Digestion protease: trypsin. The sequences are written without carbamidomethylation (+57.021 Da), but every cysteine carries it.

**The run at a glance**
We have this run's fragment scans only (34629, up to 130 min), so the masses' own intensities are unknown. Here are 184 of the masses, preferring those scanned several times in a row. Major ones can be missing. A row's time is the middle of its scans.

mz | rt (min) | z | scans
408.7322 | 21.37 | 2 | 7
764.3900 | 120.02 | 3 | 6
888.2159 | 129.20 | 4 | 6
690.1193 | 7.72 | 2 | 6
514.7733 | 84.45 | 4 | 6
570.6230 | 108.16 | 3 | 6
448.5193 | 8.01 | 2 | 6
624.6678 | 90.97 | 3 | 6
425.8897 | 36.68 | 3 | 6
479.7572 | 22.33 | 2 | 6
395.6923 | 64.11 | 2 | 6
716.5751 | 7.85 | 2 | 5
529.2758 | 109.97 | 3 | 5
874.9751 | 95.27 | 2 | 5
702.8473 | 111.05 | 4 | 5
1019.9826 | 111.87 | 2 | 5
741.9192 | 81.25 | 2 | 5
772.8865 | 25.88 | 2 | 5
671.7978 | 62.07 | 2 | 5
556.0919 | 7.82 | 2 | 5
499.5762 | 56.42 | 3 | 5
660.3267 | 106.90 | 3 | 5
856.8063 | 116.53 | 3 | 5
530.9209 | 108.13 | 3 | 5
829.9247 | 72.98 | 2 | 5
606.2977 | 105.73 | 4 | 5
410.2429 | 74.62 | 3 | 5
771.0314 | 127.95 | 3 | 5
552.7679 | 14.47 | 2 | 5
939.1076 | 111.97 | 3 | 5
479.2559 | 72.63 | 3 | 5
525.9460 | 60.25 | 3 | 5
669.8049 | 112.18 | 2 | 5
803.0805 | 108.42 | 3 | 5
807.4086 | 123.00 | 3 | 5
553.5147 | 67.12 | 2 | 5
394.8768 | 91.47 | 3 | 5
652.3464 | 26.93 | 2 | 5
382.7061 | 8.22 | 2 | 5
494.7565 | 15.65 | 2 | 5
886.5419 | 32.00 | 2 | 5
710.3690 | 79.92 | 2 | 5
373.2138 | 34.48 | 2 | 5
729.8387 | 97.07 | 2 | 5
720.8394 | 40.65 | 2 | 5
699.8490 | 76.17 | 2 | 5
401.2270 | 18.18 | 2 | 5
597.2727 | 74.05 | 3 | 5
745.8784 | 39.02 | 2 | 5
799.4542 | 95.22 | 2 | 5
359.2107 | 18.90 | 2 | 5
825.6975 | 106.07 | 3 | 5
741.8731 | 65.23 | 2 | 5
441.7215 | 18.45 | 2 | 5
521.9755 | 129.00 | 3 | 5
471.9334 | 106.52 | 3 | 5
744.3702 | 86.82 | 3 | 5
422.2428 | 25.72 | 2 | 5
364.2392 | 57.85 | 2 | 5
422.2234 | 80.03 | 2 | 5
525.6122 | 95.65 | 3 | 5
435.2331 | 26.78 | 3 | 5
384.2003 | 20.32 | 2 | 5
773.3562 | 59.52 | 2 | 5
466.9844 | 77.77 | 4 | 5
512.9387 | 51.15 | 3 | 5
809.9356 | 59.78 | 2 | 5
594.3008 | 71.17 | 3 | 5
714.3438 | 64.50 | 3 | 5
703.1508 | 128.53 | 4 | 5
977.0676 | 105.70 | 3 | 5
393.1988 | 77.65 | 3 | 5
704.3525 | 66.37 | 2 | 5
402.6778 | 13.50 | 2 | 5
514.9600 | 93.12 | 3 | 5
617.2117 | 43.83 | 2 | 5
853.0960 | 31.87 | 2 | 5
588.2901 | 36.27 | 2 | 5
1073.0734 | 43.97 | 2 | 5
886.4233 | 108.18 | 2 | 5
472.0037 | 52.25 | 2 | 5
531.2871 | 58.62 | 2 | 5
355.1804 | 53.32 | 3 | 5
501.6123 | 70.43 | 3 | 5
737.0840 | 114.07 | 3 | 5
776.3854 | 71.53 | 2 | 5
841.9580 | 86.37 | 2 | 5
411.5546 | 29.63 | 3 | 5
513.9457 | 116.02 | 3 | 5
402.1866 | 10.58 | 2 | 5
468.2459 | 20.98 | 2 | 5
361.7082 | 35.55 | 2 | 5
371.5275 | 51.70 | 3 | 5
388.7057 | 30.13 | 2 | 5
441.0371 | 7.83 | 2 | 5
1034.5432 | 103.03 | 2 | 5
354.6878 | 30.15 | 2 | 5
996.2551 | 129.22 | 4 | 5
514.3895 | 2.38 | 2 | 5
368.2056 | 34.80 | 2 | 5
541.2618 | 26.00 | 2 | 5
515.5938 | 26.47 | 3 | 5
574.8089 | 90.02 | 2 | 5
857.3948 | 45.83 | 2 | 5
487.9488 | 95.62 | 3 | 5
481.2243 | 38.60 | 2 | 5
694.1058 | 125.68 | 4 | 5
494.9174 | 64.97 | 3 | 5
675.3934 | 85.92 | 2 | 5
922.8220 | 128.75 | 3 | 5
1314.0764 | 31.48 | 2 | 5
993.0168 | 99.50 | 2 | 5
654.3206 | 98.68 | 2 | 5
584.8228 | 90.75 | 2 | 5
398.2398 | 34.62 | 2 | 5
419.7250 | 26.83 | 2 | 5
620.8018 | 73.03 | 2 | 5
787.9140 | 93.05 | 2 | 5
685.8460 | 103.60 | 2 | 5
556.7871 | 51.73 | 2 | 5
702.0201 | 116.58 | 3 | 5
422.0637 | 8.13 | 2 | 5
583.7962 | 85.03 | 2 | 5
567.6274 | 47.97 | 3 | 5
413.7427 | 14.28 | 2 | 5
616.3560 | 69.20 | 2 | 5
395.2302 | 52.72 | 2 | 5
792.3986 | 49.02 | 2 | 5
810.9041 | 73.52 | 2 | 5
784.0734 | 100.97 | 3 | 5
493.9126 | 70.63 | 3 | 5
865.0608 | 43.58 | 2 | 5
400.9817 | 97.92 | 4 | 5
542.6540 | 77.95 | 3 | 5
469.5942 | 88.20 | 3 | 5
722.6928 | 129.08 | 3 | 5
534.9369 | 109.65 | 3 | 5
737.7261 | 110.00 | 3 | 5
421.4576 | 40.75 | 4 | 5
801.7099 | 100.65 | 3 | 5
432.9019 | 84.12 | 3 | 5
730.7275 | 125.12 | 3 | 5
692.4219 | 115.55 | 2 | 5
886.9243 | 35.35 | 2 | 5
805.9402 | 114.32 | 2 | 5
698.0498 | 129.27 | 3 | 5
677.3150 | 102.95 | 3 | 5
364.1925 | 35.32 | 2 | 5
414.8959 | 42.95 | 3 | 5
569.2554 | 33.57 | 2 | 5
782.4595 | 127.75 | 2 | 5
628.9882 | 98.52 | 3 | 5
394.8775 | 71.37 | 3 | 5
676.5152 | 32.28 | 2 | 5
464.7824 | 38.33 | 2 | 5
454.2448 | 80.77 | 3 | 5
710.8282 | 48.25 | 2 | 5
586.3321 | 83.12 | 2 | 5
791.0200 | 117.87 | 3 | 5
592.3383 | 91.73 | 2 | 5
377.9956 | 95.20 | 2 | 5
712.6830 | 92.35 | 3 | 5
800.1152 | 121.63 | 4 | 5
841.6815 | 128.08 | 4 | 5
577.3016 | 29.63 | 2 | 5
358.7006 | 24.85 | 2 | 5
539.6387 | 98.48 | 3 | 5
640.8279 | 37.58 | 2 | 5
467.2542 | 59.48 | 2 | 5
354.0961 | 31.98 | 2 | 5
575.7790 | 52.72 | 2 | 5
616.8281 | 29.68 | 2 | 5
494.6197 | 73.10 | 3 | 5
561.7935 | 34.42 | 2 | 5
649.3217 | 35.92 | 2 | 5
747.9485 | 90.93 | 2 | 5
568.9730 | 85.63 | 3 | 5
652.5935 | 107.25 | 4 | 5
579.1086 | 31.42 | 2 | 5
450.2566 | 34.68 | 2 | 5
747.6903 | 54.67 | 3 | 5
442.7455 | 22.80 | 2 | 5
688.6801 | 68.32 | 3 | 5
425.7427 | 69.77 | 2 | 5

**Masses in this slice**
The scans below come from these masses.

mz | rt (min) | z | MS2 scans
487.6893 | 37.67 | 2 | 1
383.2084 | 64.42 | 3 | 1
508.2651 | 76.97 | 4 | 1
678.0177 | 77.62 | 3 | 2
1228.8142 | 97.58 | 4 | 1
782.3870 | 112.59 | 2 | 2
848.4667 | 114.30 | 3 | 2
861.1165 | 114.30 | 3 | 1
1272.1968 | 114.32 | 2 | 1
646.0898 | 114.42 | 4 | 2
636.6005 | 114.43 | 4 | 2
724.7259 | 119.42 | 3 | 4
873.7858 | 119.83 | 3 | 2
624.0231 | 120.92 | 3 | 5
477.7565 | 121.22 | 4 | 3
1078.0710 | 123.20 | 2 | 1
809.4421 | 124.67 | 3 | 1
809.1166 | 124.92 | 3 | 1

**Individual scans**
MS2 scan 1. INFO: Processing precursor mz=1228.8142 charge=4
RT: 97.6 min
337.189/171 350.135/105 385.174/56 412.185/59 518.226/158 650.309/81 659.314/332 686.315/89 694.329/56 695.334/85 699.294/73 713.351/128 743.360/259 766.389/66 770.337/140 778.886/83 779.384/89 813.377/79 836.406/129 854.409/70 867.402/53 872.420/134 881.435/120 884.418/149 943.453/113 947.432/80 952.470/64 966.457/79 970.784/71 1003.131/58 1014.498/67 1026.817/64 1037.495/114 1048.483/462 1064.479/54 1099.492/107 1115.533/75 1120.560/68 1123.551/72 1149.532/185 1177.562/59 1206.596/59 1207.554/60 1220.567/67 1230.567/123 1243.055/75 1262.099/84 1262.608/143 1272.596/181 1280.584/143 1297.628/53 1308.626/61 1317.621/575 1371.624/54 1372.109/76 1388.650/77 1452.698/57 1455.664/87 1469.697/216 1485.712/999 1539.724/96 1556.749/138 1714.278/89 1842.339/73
Fragment matches: nothing assigned
Rank 1: no reliable match

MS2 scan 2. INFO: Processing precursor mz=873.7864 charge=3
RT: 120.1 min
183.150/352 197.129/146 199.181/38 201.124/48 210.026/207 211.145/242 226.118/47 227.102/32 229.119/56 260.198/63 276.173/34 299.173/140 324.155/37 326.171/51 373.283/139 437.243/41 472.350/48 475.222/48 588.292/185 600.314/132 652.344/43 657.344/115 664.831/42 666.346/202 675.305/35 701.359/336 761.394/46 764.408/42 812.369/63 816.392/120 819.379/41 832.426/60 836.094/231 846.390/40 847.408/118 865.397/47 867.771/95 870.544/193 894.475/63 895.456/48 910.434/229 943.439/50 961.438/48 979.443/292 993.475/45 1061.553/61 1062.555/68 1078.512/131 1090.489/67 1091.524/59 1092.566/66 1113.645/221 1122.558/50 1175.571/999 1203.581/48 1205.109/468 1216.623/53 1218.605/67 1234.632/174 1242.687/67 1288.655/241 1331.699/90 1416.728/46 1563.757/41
Fragment matches:
  1175.571 y10
  1205.109 y20²⁺
  183.150 a2
  701.359 y6
  979.443 y8
  211.145 b2
  1288.655 y11
  836.094 y21³⁺
  666.346 b11²⁺
  588.292 y10²⁺
  197.129 int. PV
  600.314 y5
  1078.512 y9
  816.392 y7
  657.344 b11-H2O²⁺
  867.771 parent-H2O³⁺
  1331.699 b11
  961.438 y8-H2O
  1203.581 b10
  475.222 int. PVYD
  226.118 int. PQ
  1416.728 y12
  437.243 b4
  324.155 int. PPE
  276.173 int. FK
  227.102 int. PE
Rank 1: LPPELFTEEFKLPVYDTPQAER, 0.90

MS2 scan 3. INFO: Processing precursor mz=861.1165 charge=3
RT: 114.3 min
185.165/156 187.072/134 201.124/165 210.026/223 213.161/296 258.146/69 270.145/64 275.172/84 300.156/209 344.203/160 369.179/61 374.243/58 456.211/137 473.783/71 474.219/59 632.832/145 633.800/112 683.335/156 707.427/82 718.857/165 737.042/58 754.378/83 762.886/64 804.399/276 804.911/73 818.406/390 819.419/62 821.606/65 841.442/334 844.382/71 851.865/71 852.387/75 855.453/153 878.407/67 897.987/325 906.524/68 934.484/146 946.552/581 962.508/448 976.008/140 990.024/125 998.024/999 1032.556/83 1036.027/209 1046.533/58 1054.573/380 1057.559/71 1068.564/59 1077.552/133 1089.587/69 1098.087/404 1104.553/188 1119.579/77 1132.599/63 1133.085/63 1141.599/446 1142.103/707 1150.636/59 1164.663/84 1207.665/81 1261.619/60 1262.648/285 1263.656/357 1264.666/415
Fragment matches: nothing assigned
Rank 1: no reliable match

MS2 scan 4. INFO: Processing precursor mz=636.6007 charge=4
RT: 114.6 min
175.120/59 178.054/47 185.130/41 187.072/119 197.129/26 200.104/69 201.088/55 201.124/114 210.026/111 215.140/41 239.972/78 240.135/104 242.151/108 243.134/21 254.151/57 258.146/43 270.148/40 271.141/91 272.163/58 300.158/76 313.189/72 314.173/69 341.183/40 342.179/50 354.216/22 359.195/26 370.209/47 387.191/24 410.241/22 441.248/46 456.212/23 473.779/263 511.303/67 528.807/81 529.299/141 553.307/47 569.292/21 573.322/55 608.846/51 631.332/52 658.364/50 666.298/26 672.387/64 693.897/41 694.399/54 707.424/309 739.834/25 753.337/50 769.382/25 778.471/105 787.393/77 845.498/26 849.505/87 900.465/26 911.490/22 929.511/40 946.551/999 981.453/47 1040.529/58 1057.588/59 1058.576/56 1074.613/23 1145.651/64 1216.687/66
Fragment matches:
  946.551 y9
  707.424 y6
  473.779 y9²⁺
  529.299 y10-NH3²⁺
  187.072 b2
  201.124 int. LS
  242.151 int. AVA
  778.471 y7
  240.135 int. PAA
  271.141 int. AAQ
  849.505 y8
  787.393 b8
  300.158 b3
  313.189 int. AVAA
  200.104 int. AQ
  314.173 int. LAE
  511.303 y4
  1216.687 y12
  1145.651 y11
  1057.588 y10-NH3
  1040.529 b11-H2O
  272.163 a3
  201.088 int. AE
  573.322 y11²⁺
  694.399 y14²⁺ 13C
  608.846 y12²⁺
  370.209 int. VAAQ
  258.146 y2-NH3
  215.140 int. EL-CO
  185.130 int. LA
  693.897 y14²⁺
  197.129 int. PV
  359.195 a4
  900.465 b9
  769.382 b8-H2O
  387.191 b4
  1074.613 y10
  456.212 b5-H2O
  354.216 y6²⁺
  243.134 int. EL
  569.292 b6-H2O
Rank 1: ADLSSLAELGTVAVAAQPAAPVHVQK, 0.99

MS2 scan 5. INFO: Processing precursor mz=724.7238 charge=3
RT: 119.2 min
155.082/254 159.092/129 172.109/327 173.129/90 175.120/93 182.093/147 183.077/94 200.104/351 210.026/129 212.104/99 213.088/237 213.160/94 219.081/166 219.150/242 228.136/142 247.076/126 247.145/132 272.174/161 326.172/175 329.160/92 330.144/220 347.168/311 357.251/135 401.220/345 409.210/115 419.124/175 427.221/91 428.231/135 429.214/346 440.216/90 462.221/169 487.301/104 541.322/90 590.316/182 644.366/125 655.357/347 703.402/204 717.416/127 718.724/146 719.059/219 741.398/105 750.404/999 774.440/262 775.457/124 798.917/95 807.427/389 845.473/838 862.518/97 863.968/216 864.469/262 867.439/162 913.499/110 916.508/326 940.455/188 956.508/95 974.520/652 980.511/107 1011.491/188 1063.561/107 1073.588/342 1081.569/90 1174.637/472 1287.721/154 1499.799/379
Fragment matches:
  750.404 y14²⁺
  845.473 y8
  974.520 y9
  1174.637 y11
  807.427 y15²⁺
  1499.799 y14
  200.104 b2
  655.357 b6-H2O
  429.214 b4-NH3
  1073.588 y10
  172.109 a2
  774.440 y7
  864.469 y16²⁺ 13C
  219.150 int. FV-CO
  213.088 int. PD
  330.144 b3-NH3
  719.059 parent-H2O³⁺ 13C
  863.968 y16²⁺
  703.402 y6
  590.316 y5
  326.172 int. PDL
  462.221 y4
  867.439 b8-H2O
  1287.721 y12
  182.093 b2-H2O
  718.724 parent-H2O³⁺
  228.136 int. LN
  428.231 b4-H2O
  247.145 int. FV
  644.366 y12²⁺
  913.499 b17²⁺
  741.398 y14-H2O²⁺
  212.104 int. NP
  798.917 y15-NH3²⁺
  956.508 y9-H2O
  183.077 b2-NH3
  213.160 int. VL
  329.160 b3-H2O
  427.221 int. PDLT
  1081.569 b10-H2O
  440.216 int. LNPD
Rank 1: QAFVLNPDLTVEAALKDAEK, 0.99

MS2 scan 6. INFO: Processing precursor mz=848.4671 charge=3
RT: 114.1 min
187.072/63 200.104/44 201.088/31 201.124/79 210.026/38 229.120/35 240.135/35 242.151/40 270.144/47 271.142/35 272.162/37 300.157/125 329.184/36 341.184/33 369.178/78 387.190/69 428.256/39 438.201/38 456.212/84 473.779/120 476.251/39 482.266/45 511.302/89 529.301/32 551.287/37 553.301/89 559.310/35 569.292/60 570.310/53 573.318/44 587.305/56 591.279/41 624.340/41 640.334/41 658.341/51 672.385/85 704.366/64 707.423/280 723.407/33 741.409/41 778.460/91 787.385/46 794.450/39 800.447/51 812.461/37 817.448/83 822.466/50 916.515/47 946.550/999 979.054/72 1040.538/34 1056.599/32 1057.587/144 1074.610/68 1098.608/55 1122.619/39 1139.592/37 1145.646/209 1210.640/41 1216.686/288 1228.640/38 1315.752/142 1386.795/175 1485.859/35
Same neutral mass as scan 4, in a different charge state. Recurring here: that scan's y4, y6, y7, y9, y9²⁺, y10, y11 and y12.
Fragment matches:
  946.550 y9
  1216.686 y12
  707.423 y6
  1145.646 y11
  1386.795 y14
  1057.587 y10-NH3
  1315.752 y13
  300.157 b3
  473.779 y9²⁺
  778.460 y7
  511.302 y4
  456.212 b5-H2O
  201.124 int. LS
  369.178 b4-H2O
  979.054 y20²⁺
  387.190 b4
  1074.610 y10
  187.072 b2
  569.292 b6-H2O
  587.305 b6
  658.341 b7
  822.466 y17²⁺
  787.385 b8
  200.104 int. AQ
  573.318 int. PAAPVH
  640.334 b7-H2O
  1210.640 b13-H2O
  242.151 int. AVA
  1122.619 y23²⁺
  1228.640 b13
  272.162 a3
  1139.592 b12-H2O
  329.184 int. GTVA
  240.135 int. PAA
  271.142 int. AAQ
  1485.859 y15
  229.120 int. DL
  559.310 a6
  1040.538 b11-H2O
  529.301 y10-NH3²⁺
  201.088 int. AE
Rank 1: ADLSSLAELGTVAVAAQPAAPVHVQK, 0.99
Likely also present: GCPVVVGAQETEAAQQVLIDTAER/3 at m/z 847.76, with y4 476.251, y5 591.279, y7 817.448, y8 916.515

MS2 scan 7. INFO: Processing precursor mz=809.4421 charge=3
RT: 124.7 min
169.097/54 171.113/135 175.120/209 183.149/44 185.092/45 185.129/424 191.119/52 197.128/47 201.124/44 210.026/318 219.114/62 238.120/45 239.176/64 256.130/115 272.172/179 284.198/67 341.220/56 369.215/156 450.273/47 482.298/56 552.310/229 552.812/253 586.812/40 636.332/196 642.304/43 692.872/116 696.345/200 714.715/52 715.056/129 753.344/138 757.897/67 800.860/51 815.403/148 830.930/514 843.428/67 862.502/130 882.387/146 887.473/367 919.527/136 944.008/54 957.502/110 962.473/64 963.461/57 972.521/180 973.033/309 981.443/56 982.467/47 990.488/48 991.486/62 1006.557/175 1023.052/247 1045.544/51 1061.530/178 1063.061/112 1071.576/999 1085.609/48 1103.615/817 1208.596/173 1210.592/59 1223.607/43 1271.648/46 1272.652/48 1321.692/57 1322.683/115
Fragment matches:
  1071.576 y19²⁺
  830.930 y14²⁺
  185.129 b2
  887.473 y15²⁺
  1023.052 y18²⁺
  175.120 y1
  636.332 y11²⁺
  972.521 y17²⁺
  272.172 y2
  369.215 int. PTGL
  171.113 int. GL
  715.056 y19³⁺ 13C
  692.872 y12²⁺
  256.130 int. PTG
  1063.061 y19-NH3²⁺
  284.198 b3
  482.298 b5
  944.008 y16²⁺
  714.715 y19³⁺
  1045.544 y9
  1272.652 y11 13C
  197.128 int. VP
  1271.648 y11
  238.120 int. PTG-H2O
Rank 1: ALVPTGLIFEIPEGFEGQVRPR isolated at M+1, 0.90

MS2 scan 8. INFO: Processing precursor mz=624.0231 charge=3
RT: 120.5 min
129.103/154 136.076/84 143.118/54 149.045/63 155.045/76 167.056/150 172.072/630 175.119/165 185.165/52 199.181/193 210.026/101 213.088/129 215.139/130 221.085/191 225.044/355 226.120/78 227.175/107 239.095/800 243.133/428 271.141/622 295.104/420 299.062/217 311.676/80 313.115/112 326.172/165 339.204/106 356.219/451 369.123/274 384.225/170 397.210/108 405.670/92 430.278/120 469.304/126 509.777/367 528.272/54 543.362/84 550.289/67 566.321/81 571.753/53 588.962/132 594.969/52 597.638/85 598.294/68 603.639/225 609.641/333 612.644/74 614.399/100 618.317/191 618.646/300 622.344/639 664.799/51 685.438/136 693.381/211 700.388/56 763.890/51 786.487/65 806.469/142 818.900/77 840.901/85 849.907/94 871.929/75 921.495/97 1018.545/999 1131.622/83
Fragment matches:
  1018.545 y10
  622.344 y6
  172.072 b2
  271.141 b3
  356.219 int. IIE
  509.777 y10²⁺
  693.381 y7
  384.225 b4
  175.119 y1
  326.172 int. LPD
  806.469 y8
  469.304 int. IIEL
  397.210 int. PDLA
  339.204 int. LAPG
  921.495 y9
  1131.622 y11
  566.321 y11²⁺
  311.676 y6²⁺
  226.120 int. APG
  155.045 b2-NH3
Rank 1: GNVIIELLPDLAPGHVGR, 0.99

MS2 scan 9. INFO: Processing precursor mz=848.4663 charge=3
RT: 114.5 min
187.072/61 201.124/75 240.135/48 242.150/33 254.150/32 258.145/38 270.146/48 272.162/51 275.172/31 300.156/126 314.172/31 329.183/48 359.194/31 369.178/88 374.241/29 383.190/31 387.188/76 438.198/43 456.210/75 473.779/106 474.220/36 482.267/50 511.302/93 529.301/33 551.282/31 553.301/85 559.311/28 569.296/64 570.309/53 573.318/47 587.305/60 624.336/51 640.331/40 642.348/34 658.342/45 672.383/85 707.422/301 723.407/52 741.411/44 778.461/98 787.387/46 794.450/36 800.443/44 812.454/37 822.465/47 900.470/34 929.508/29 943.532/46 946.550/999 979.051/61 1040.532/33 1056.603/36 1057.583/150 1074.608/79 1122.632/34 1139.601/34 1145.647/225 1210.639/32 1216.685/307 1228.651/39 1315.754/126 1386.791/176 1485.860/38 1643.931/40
Same precursor as scan 6 and at about the same time. The peaks in common include that scan's y11, y12, y13, y14, y15, y17²⁺, y20²⁺ and y23²⁺.
Fragment matches:
  946.550 y9
  1216.685 y12
  707.422 y6
  1145.647 y11
  1386.791 y14
  1057.583 y10-NH3
  300.156 b3
  1315.754 y13
  473.779 y9²⁺
  778.461 y7
  511.302 y4
  369.178 b4-H2O
  1074.608 y10
  387.188 b4
  456.210 b5-H2O
  201.124 int. LS
  569.296 b6-H2O
  187.072 b2
  979.051 y20²⁺
  587.305 b6
  272.162 a3
  240.135 int. PAA
  329.183 int. GTVA
  822.465 y17²⁺
  573.318 int. PAAPVH
  787.387 b8
  943.532 y19²⁺
  658.342 b7
  640.331 b7-H2O
  1643.931 y17
  1228.651 b13
  1485.860 y15
  258.145 y2-NH3
  474.220 b5
  1122.632 y23²⁺
  900.470 b9
  1139.601 b12-H2O
  242.150 int. AVA
  1040.532 b11-H2O
  1210.639 b13-H2O
  359.194 a4
  275.172 y2
  314.172 int. LAE
  374.241 y3
  559.311 a6
Rank 1: ADLSSLAELGTVAVAAQPAAPVHVQK, 0.99

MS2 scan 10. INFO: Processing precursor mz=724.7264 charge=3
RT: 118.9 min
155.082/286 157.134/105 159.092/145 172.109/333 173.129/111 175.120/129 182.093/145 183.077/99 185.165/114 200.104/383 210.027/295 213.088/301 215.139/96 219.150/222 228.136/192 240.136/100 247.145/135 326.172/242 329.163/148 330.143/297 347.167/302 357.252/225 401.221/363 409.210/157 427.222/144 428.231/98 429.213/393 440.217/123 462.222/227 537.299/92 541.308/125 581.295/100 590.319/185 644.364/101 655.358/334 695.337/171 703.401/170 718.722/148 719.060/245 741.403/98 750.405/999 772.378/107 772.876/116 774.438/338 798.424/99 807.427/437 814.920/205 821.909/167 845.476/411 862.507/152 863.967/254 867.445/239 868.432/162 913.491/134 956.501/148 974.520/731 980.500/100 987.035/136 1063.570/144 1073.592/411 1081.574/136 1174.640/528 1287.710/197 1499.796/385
Same precursor as scan 5 and at about the same time. Shared peaks include that scan's y10, y11, y12, y12²⁺, y14, y14²⁺, y15²⁺ and y16²⁺.
Fragment matches:
  750.405 y14²⁺
  974.520 y9
  1174.640 y11
  807.427 y15²⁺
  845.476 y8
  1073.592 y10
  429.213 b4-NH3
  1499.796 y14
  200.104 b2
  774.438 y7
  655.358 b6-H2O
  172.109 a2
  213.088 int. PD
  330.143 b3-NH3
  863.967 y16²⁺
  719.060 parent-H2O³⁺ 13C
  326.172 int. PDL
  867.445 b8-H2O
  462.222 y4
  219.150 int. FV-CO
  1287.710 y12
  228.136 int. LN
  590.319 y5
  703.401 y6
  868.432 b8-NH3
  329.163 b3-H2O
  718.722 parent-H2O³⁺
  956.501 y9-H2O
  182.093 b2-H2O
  427.222 int. PDLT
  987.035 y18²⁺
  1081.574 b10-H2O
  247.145 int. FV
  913.491 b17²⁺
  440.217 int. LNPD
  644.364 y12²⁺
  798.424 y15-H2O²⁺
  183.077 b2-NH3
  741.403 y14-H2O²⁺
  428.231 b4-H2O
  215.139 int. LT
  537.299 y10²⁺
Rank 1: QAFVLNPDLTVEAALKDAEK, 0.99

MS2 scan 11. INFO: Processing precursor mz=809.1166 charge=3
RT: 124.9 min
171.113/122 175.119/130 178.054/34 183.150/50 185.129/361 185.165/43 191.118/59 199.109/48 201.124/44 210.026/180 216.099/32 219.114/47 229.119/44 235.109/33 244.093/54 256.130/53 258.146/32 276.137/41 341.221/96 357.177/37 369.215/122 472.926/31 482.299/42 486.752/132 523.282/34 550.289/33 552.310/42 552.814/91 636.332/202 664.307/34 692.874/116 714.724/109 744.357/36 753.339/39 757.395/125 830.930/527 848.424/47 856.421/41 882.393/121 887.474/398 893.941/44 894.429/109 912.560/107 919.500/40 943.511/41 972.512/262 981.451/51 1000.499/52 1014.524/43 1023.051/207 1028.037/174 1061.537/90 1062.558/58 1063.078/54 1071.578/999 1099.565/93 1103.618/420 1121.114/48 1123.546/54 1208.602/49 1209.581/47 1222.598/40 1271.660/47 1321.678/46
Fragment matches:
  1071.578 y19²⁺
  830.930 y14²⁺
  887.474 y15²⁺
  185.129 b2
  1023.051 y18²⁺
  636.332 y11²⁺
  175.119 y1
  757.395 y13²⁺
  369.215 int. PTGL
  171.113 int. GL
  692.874 y12²⁺
  714.724 y19³⁺
  912.560 b9
  256.130 int. PTG
  199.109 int. PT
  1121.114 y20²⁺
  1271.660 y11
  482.299 b5
  523.282 y9²⁺
Rank 1: ALVPTGLIFEIPEGFEGQVRPR, 0.99

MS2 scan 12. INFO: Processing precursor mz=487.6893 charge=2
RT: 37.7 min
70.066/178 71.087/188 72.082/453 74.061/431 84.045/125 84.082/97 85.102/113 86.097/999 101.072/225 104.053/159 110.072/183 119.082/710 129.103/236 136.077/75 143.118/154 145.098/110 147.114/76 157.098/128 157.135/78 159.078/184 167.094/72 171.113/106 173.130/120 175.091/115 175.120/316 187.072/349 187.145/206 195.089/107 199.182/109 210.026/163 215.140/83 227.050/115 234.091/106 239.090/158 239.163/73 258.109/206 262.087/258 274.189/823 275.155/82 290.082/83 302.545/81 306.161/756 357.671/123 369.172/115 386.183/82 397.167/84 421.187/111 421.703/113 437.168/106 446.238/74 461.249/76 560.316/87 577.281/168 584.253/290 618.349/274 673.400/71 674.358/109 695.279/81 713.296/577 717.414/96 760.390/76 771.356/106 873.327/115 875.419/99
Fragment matches:
  306.161 y2
  713.296 y5
  74.061 a1
  175.120 y1
  584.253 y4
  262.087 b2
  104.053 immonium M
  84.045 immonium E-H2O
  873.327 y6
  421.187 y3
  437.168 y6²⁺
  234.091 a2
  695.279 y5-H2O
  136.077 immonium Y
Rank 1: TCEYDMR, 0.99
Likely also present: MAGHMGDVR/2 at m/z 487.22, with y2 274.189, b4 397.167, y4 446.238, y5 577.281, y7 771.356

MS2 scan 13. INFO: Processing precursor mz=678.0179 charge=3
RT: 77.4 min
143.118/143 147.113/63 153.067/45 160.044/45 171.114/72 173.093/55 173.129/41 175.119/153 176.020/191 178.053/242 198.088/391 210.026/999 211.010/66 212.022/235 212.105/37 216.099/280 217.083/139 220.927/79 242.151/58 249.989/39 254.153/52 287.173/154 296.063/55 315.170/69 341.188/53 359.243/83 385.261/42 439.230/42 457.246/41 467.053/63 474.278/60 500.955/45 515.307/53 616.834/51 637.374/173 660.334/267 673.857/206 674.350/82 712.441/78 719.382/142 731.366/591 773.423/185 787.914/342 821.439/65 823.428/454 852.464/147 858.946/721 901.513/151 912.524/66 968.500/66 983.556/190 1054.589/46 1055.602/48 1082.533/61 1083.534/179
Fragment matches:
  858.946 y16²⁺
  731.366 y13²⁺
  823.428 y15²⁺
  198.088 b3-H2O
  787.914 y14²⁺
  216.099 b3
  660.334 y6
  673.857 y12²⁺
  773.423 y7
  287.173 a4
  175.119 y1
  901.513 y8
  143.118 int. AV-CO
  359.243 y3
  171.114 int. AV
  315.170 b4
  474.278 y4
  242.151 int. AVA
  515.307 y9²⁺
  439.230 b6-H2O
  457.246 b6
Rank 1: GSAVAALN[+0.9840]DSDKKIGEDAIR isolated at M+1, 0.90

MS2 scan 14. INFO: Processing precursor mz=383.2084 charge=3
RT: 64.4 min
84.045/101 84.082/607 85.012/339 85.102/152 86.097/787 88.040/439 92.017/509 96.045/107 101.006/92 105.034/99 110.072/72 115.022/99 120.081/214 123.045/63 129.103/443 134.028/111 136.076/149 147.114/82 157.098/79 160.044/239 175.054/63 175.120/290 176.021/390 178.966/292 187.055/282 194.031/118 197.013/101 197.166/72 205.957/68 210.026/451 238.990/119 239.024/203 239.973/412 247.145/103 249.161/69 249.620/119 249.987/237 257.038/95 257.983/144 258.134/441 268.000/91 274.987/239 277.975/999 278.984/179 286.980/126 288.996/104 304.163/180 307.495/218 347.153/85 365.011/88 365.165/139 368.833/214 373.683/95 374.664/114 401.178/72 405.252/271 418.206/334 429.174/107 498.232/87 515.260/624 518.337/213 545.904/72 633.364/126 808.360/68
Fragment matches:
  86.097 immonium L/I
  515.260 y4
  84.082 immonium K-NH3
  258.134 y4²⁺
  88.040 immonium D
  418.206 y3
  175.120 y1
  405.252 b3
  518.337 b4
  304.163 y2
  136.076 immonium Y
  633.364 b5
  249.620 y4-NH3²⁺
  84.045 immonium E-H2O
  498.232 y4-NH3
  401.178 y3-NH3
Rank 1: KLYLDPNER, 0.99

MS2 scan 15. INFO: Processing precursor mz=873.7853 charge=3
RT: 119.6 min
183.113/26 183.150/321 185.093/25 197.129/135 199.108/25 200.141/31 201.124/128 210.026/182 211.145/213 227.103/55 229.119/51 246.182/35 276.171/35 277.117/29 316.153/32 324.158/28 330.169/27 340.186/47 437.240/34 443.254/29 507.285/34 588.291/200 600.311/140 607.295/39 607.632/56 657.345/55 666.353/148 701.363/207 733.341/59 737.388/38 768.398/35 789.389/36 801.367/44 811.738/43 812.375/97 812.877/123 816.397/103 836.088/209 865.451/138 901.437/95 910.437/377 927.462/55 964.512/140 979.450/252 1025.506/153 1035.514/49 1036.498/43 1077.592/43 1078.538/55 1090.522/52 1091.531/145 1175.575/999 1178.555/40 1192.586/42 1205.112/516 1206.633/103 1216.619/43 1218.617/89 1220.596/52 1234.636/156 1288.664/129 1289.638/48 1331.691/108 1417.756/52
The same precursor as scan 2 and at about the same time. Recurring here: scan 2's y6, y7, y8, y10, y10²⁺, y11, y20²⁺ and y21³⁺.
Fragment matches:
  1175.575 y10
  1205.112 y20²⁺
  183.150 a2
  979.450 y8
  211.145 b2
  836.088 y21³⁺
  701.363 y6
  588.291 y10²⁺
  666.353 b11²⁺
  600.311 y5
  197.129 int. PV
  1288.664 y11
  1331.691 b11
  816.397 y7
  227.103 int. PE
  657.345 b11-H2O²⁺
  1035.514 y17²⁺
  340.186 int. PEL
  276.171 int. FK
  437.240 b4
  324.158 int. PPE
  199.108 int. TP
Rank 1: LPPELFTEEFKLPVYDTPQAER, 0.90

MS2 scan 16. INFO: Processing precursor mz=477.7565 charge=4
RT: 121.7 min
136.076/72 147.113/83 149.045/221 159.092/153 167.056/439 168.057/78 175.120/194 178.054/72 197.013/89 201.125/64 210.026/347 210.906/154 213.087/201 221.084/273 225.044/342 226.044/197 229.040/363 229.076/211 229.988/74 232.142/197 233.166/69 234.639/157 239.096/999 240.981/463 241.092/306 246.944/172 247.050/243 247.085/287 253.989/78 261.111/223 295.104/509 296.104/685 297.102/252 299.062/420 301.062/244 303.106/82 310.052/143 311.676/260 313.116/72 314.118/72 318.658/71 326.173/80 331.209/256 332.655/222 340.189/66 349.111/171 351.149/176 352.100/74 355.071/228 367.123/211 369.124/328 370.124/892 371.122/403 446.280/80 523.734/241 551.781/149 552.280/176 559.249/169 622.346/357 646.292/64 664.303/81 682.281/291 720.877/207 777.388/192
Fragment matches:
  622.346 y6
  311.676 y6²⁺
  331.209 y3
  232.142 y2
  175.120 y1
  777.388 b7
  234.639 y4²⁺
  664.303 b6
  340.189 y10³⁺
  646.292 b6-H2O
Rank 1: GNVIIELLPDLAPGHVGR with a calcium ion in place of two protons (+37.947 Da) (unlocalised), 0.40

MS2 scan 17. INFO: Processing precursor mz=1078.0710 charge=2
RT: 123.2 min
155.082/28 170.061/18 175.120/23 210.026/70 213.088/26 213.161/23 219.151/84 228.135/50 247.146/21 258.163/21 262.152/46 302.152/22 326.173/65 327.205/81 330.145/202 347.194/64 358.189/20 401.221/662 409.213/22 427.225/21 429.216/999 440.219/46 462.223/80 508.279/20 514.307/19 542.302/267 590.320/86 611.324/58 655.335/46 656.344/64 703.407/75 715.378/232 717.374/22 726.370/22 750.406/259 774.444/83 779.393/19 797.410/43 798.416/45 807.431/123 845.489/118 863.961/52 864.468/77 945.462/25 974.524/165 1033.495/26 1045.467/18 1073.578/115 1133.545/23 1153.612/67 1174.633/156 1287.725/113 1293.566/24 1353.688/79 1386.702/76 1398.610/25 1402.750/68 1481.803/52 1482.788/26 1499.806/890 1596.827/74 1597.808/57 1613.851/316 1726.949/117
Relative to scan 5, the neutral mass is about 17.02 Da lighter. Shared peaks include scan 5's y9, y10, y11, y12, y14, y14²⁺, y15²⁺ and y16²⁺.
Fragment matches:
  429.216 b4
  1499.806 y14
  401.221 a4
  1613.851 y15
  542.302 b5
  750.406 y14²⁺
  330.145 b3
  974.524 y9
  1174.633 y11
  807.431 y15²⁺
  845.489 y8
  1726.949 y16
  1073.578 y10
  1287.725 y12
  590.320 y5
  219.151 int. FV-CO
  774.444 y7
  327.205 int. VLN
  462.223 y4
  864.468 y16²⁺ 13C
  703.407 y6
  1596.827 y15-NH3
  1402.750 y13
  326.173 int. PDL
  656.344 b6
  347.194 y3
  1481.803 y14-H2O
  863.961 y16²⁺
  228.135 int. LN
  440.219 int. LNPD
  655.335 int. PDLTVE
  798.416 y15-H2O²⁺
  155.082 a2
  1482.788 y14-NH3
  213.088 int. PD
  213.161 int. VL
  302.152 a3
  247.146 int. FV
  427.225 int. PDLT
  514.307 a5
Rank 1: [-17.0265]-QAFVLNPDLTVEAALKDAEK, 0.99

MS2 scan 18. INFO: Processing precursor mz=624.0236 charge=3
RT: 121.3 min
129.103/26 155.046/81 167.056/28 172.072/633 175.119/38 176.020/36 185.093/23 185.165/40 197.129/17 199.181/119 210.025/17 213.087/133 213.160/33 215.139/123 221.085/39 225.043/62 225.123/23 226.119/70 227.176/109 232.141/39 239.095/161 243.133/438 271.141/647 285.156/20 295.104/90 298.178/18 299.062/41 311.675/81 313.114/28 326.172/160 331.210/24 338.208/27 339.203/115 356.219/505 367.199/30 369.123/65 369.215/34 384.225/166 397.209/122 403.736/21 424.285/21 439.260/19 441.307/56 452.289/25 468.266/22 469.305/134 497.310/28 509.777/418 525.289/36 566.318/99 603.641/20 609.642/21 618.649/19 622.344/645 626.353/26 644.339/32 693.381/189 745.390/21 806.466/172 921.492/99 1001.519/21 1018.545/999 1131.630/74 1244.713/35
Same precursor as scan 8. Shared peaks include that scan's y6²⁺, y7, y8, y9, y10, y10²⁺, y11 and y11²⁺.
Fragment matches:
  1018.545 y10
  271.141 b3
  622.344 y6
  172.072 b2
  356.219 int. IIE
  243.133 int. IE
  509.777 y10²⁺
  693.381 y7
  806.466 y8
  384.225 b4
  326.172 int. LPD
  469.305 int. IIEL
  213.087 int. PD
  215.139 int. IE-CO
  397.209 int. PDLA
  199.181 int. II-CO
  339.203 int. LAPG
  227.176 int. II
  921.492 y9
  566.318 y11²⁺
  155.046 b2-NH3
  311.675 y6²⁺
  1131.630 y11
  226.119 int. APG
  185.165 int. VI-CO
  232.141 y2
  175.119 y1
  525.289 y5
  1244.713 y12
  213.160 int. VI
  367.199 b4-NH3
  497.310 b5
  338.208 int. IIE-H2O
  626.353 b6
  331.210 y3
  225.123 int. IE-H2O
  185.093 int. PD-CO
  468.266 y4
  403.736 y8²⁺
  1001.519 y10-NH3
Rank 1: GNVIIELLPDLAPGHVGR, 0.99

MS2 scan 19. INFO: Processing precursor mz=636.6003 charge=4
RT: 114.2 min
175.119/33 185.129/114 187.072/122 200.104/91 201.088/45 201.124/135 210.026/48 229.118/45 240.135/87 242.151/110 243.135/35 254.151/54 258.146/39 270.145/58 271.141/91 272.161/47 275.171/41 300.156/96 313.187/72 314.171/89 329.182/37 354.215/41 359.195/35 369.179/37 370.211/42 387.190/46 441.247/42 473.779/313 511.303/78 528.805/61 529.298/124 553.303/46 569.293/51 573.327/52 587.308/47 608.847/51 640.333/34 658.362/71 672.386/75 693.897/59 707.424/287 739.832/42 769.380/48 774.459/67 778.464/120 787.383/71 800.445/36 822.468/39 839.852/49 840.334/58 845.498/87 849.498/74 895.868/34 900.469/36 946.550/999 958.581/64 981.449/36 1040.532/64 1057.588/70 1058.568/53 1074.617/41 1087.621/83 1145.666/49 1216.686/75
The same precursor as scan 4 and at about the same time. The peaks in common include that scan's y8, y9, y9²⁺, y10, y11²⁺, y12, y12²⁺ and y14²⁺.
Fragment matches:
  946.550 y9
  473.779 y9²⁺
  707.424 y6
  201.124 int. LS
  529.298 y10-NH3²⁺
  187.072 b2
  778.464 y7
  185.129 int. LA
  242.151 int. AVA
  300.156 b3
  271.141 int. AAQ
  200.104 int. AQ
  314.171 int. LAE
  240.135 int. PAA
  511.303 y4
  1216.686 y12
  849.498 y8
  313.187 int. AVAA
  787.383 b8
  1057.588 y10-NH3
  1040.532 b11-H2O
  693.897 y14²⁺
  573.327 y11²⁺
  608.847 y12²⁺
  569.293 b6-H2O
  769.380 b8-H2O
  587.308 b6
  272.161 a3
  387.190 b4
  201.088 int. AE
  229.118 int. DL
  370.211 int. VAAQ
  275.171 y2
  1074.617 y10
  354.215 y6²⁺
  258.146 y2-NH3
  822.468 y17²⁺
  329.182 int. GTVA
  369.179 b4-H2O
  900.469 b9
  359.195 a4
  243.135 int. EL
  640.333 b7-H2O
Rank 1: ADLSSLAELGTVAVAAQPAAPVHVQK, 0.99

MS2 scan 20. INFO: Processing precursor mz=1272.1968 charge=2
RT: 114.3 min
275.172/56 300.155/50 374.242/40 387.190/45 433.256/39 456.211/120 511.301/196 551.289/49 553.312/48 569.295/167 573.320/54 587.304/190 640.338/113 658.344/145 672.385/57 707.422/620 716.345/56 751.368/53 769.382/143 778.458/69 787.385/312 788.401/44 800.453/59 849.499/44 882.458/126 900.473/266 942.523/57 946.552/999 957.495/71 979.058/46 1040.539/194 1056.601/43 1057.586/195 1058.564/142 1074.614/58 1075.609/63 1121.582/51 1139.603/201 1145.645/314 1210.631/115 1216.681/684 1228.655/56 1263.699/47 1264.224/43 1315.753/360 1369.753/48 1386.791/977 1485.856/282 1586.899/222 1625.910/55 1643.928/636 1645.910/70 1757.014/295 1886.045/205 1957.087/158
The same neutral mass as scan 6, in a different charge state and at about the same time. The peaks in common include scan 6's y9, y10, y11, y12, y13, y14, y15 and y20²⁺.
Fragment matches:
  946.552 y9
  1386.791 y14
  1216.681 y12
  1643.928 y17
  707.422 y6
  1315.753 y13
  1145.645 y11
  787.385 b8
  1757.014 y18
  1485.856 y15
  900.473 b9
  1586.899 y16
  1886.045 y19
  1139.603 b12-H2O
  511.301 y4
  1057.586 y10-NH3
  1040.539 b11-H2O
  587.304 b6
  569.295 b6-H2O
  1957.087 y20
  658.344 b7
  769.382 b8-H2O
  882.458 b9-H2O
  456.211 b5-H2O
  1210.631 b13-H2O
  640.338 b7-H2O
  957.495 b10
  778.458 y7
  1075.609 y10 13C
  1074.614 y10
  1228.655 b13
  275.172 y2
  1625.910 y17-H2O
  573.320 int. PAAPVH
  300.155 b3
  1369.753 y14-NH3
  1263.699 parent-NH3²⁺
  979.058 y20²⁺
  387.190 b4
  849.499 y8
  374.242 y3
  433.256 int. PVHV
Rank 1: ADLSSLAELGTVAVAAQPAAPVHVQK, 0.99

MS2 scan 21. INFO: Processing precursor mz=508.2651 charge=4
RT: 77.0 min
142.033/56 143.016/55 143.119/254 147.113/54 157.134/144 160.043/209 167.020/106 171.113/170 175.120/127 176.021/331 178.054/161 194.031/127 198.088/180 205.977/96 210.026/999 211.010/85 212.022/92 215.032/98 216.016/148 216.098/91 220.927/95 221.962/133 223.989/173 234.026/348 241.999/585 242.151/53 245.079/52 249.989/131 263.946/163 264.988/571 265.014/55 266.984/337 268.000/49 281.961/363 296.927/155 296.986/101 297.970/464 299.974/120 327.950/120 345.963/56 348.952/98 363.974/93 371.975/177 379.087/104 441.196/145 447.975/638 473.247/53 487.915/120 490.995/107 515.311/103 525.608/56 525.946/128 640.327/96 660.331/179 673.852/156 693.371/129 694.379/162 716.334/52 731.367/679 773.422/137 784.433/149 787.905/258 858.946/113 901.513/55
Fragment matches:
  198.088 b3-H2O
  660.331 y6
  673.852 y12²⁺
  773.422 y7
  175.120 y1
  515.311 y9²⁺
  216.098 b3
  901.513 y8
Rank 1: GSAVAALNDSDKKIGEDAIR, 0.85

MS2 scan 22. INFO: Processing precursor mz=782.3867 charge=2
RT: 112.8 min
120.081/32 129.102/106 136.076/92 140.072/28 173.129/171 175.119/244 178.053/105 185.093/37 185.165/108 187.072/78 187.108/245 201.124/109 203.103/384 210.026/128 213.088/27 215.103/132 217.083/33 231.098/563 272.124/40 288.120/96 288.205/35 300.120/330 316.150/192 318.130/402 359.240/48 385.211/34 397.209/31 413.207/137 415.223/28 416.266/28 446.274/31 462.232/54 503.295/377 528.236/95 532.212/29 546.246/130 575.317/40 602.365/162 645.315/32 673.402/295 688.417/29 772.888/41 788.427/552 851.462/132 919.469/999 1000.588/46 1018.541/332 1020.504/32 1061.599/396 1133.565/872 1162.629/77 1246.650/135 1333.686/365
Fragment matches:
  919.469 y9
  1133.565 y11
  231.098 b2
  788.427 y8
  318.130 b3
  203.103 a2
  503.295 y5
  1333.686 y13
  1018.541 y10
  300.120 b3-H2O
  673.402 y7
  175.119 y1
  316.150 int. SID
  173.129 int. SI-CO
  602.365 y6
  413.207 b4-H2O
  1246.650 y12
  546.246 b5
  201.124 int. SI
  528.236 b5-H2O
  187.072 int. DA
  359.240 y3
  288.205 y2
  217.083 int. ES
  645.315 b6
  446.274 y4
  415.223 int. SIDV
  213.088 b2-H2O
Rank 1: TESIDVMDAVGSAIR, 0.99
Likely also present: DVGETPIYLIASER/2 at m/z 781.91, with b2 215.103, b3 272.124, y4 462.232, y5 575.317, y7 851.462, y9 1061.599

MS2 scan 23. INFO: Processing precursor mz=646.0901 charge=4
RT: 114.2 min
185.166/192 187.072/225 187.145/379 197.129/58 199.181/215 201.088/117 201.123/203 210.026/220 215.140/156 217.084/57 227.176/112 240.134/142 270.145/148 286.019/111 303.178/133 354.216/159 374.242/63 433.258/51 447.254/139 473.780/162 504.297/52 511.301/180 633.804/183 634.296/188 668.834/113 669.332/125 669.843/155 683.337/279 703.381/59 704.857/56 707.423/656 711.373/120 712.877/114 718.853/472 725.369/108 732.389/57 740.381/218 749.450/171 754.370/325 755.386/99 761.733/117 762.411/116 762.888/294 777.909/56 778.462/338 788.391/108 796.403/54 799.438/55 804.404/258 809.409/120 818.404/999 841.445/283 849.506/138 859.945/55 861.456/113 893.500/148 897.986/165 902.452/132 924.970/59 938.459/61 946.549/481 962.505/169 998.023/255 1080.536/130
Fragment matches: nothing assigned
Rank 1: no confident match

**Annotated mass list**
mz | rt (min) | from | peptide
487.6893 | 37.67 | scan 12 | TCEYDMR
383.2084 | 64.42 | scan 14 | KLYLDPNER
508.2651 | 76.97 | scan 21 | GSAVAALNDSDKKIGEDAIR
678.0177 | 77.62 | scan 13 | GSAVAALN[+0.9840]DSDKKIGEDAIR isolated at M+1
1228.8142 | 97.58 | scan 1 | unknown
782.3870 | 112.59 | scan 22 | TESIDVMDAVGSAIR
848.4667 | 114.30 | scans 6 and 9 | ADLSSLAELGTVAVAAQPAAPVHVQK
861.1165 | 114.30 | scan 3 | unknown
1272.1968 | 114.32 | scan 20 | ADLSSLAELGTVAVAAQPAAPVHVQK
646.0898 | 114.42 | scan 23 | unknown
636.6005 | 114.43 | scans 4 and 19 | ADLSSLAELGTVAVAAQPAAPVHVQK
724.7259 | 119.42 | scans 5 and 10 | QAFVLNPDLTVEAALKDAEK
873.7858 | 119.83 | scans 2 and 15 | LPPELFTEEFKLPVYDTPQAER
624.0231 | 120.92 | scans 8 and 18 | GNVIIELLPDLAPGHVGR
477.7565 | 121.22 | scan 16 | GNVIIELLPDLAPGHVGR + a calcium ion in place of two protons (+37.947 Da) (site open) (only a guess)
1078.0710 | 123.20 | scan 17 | [-17.0265]-QAFVLNPDLTVEAALKDAEK
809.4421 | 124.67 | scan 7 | ALVPTGLIFEIPEGFEGQVRPR isolated at M+1
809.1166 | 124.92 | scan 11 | ALVPTGLIFEIPEGFEGQVRPR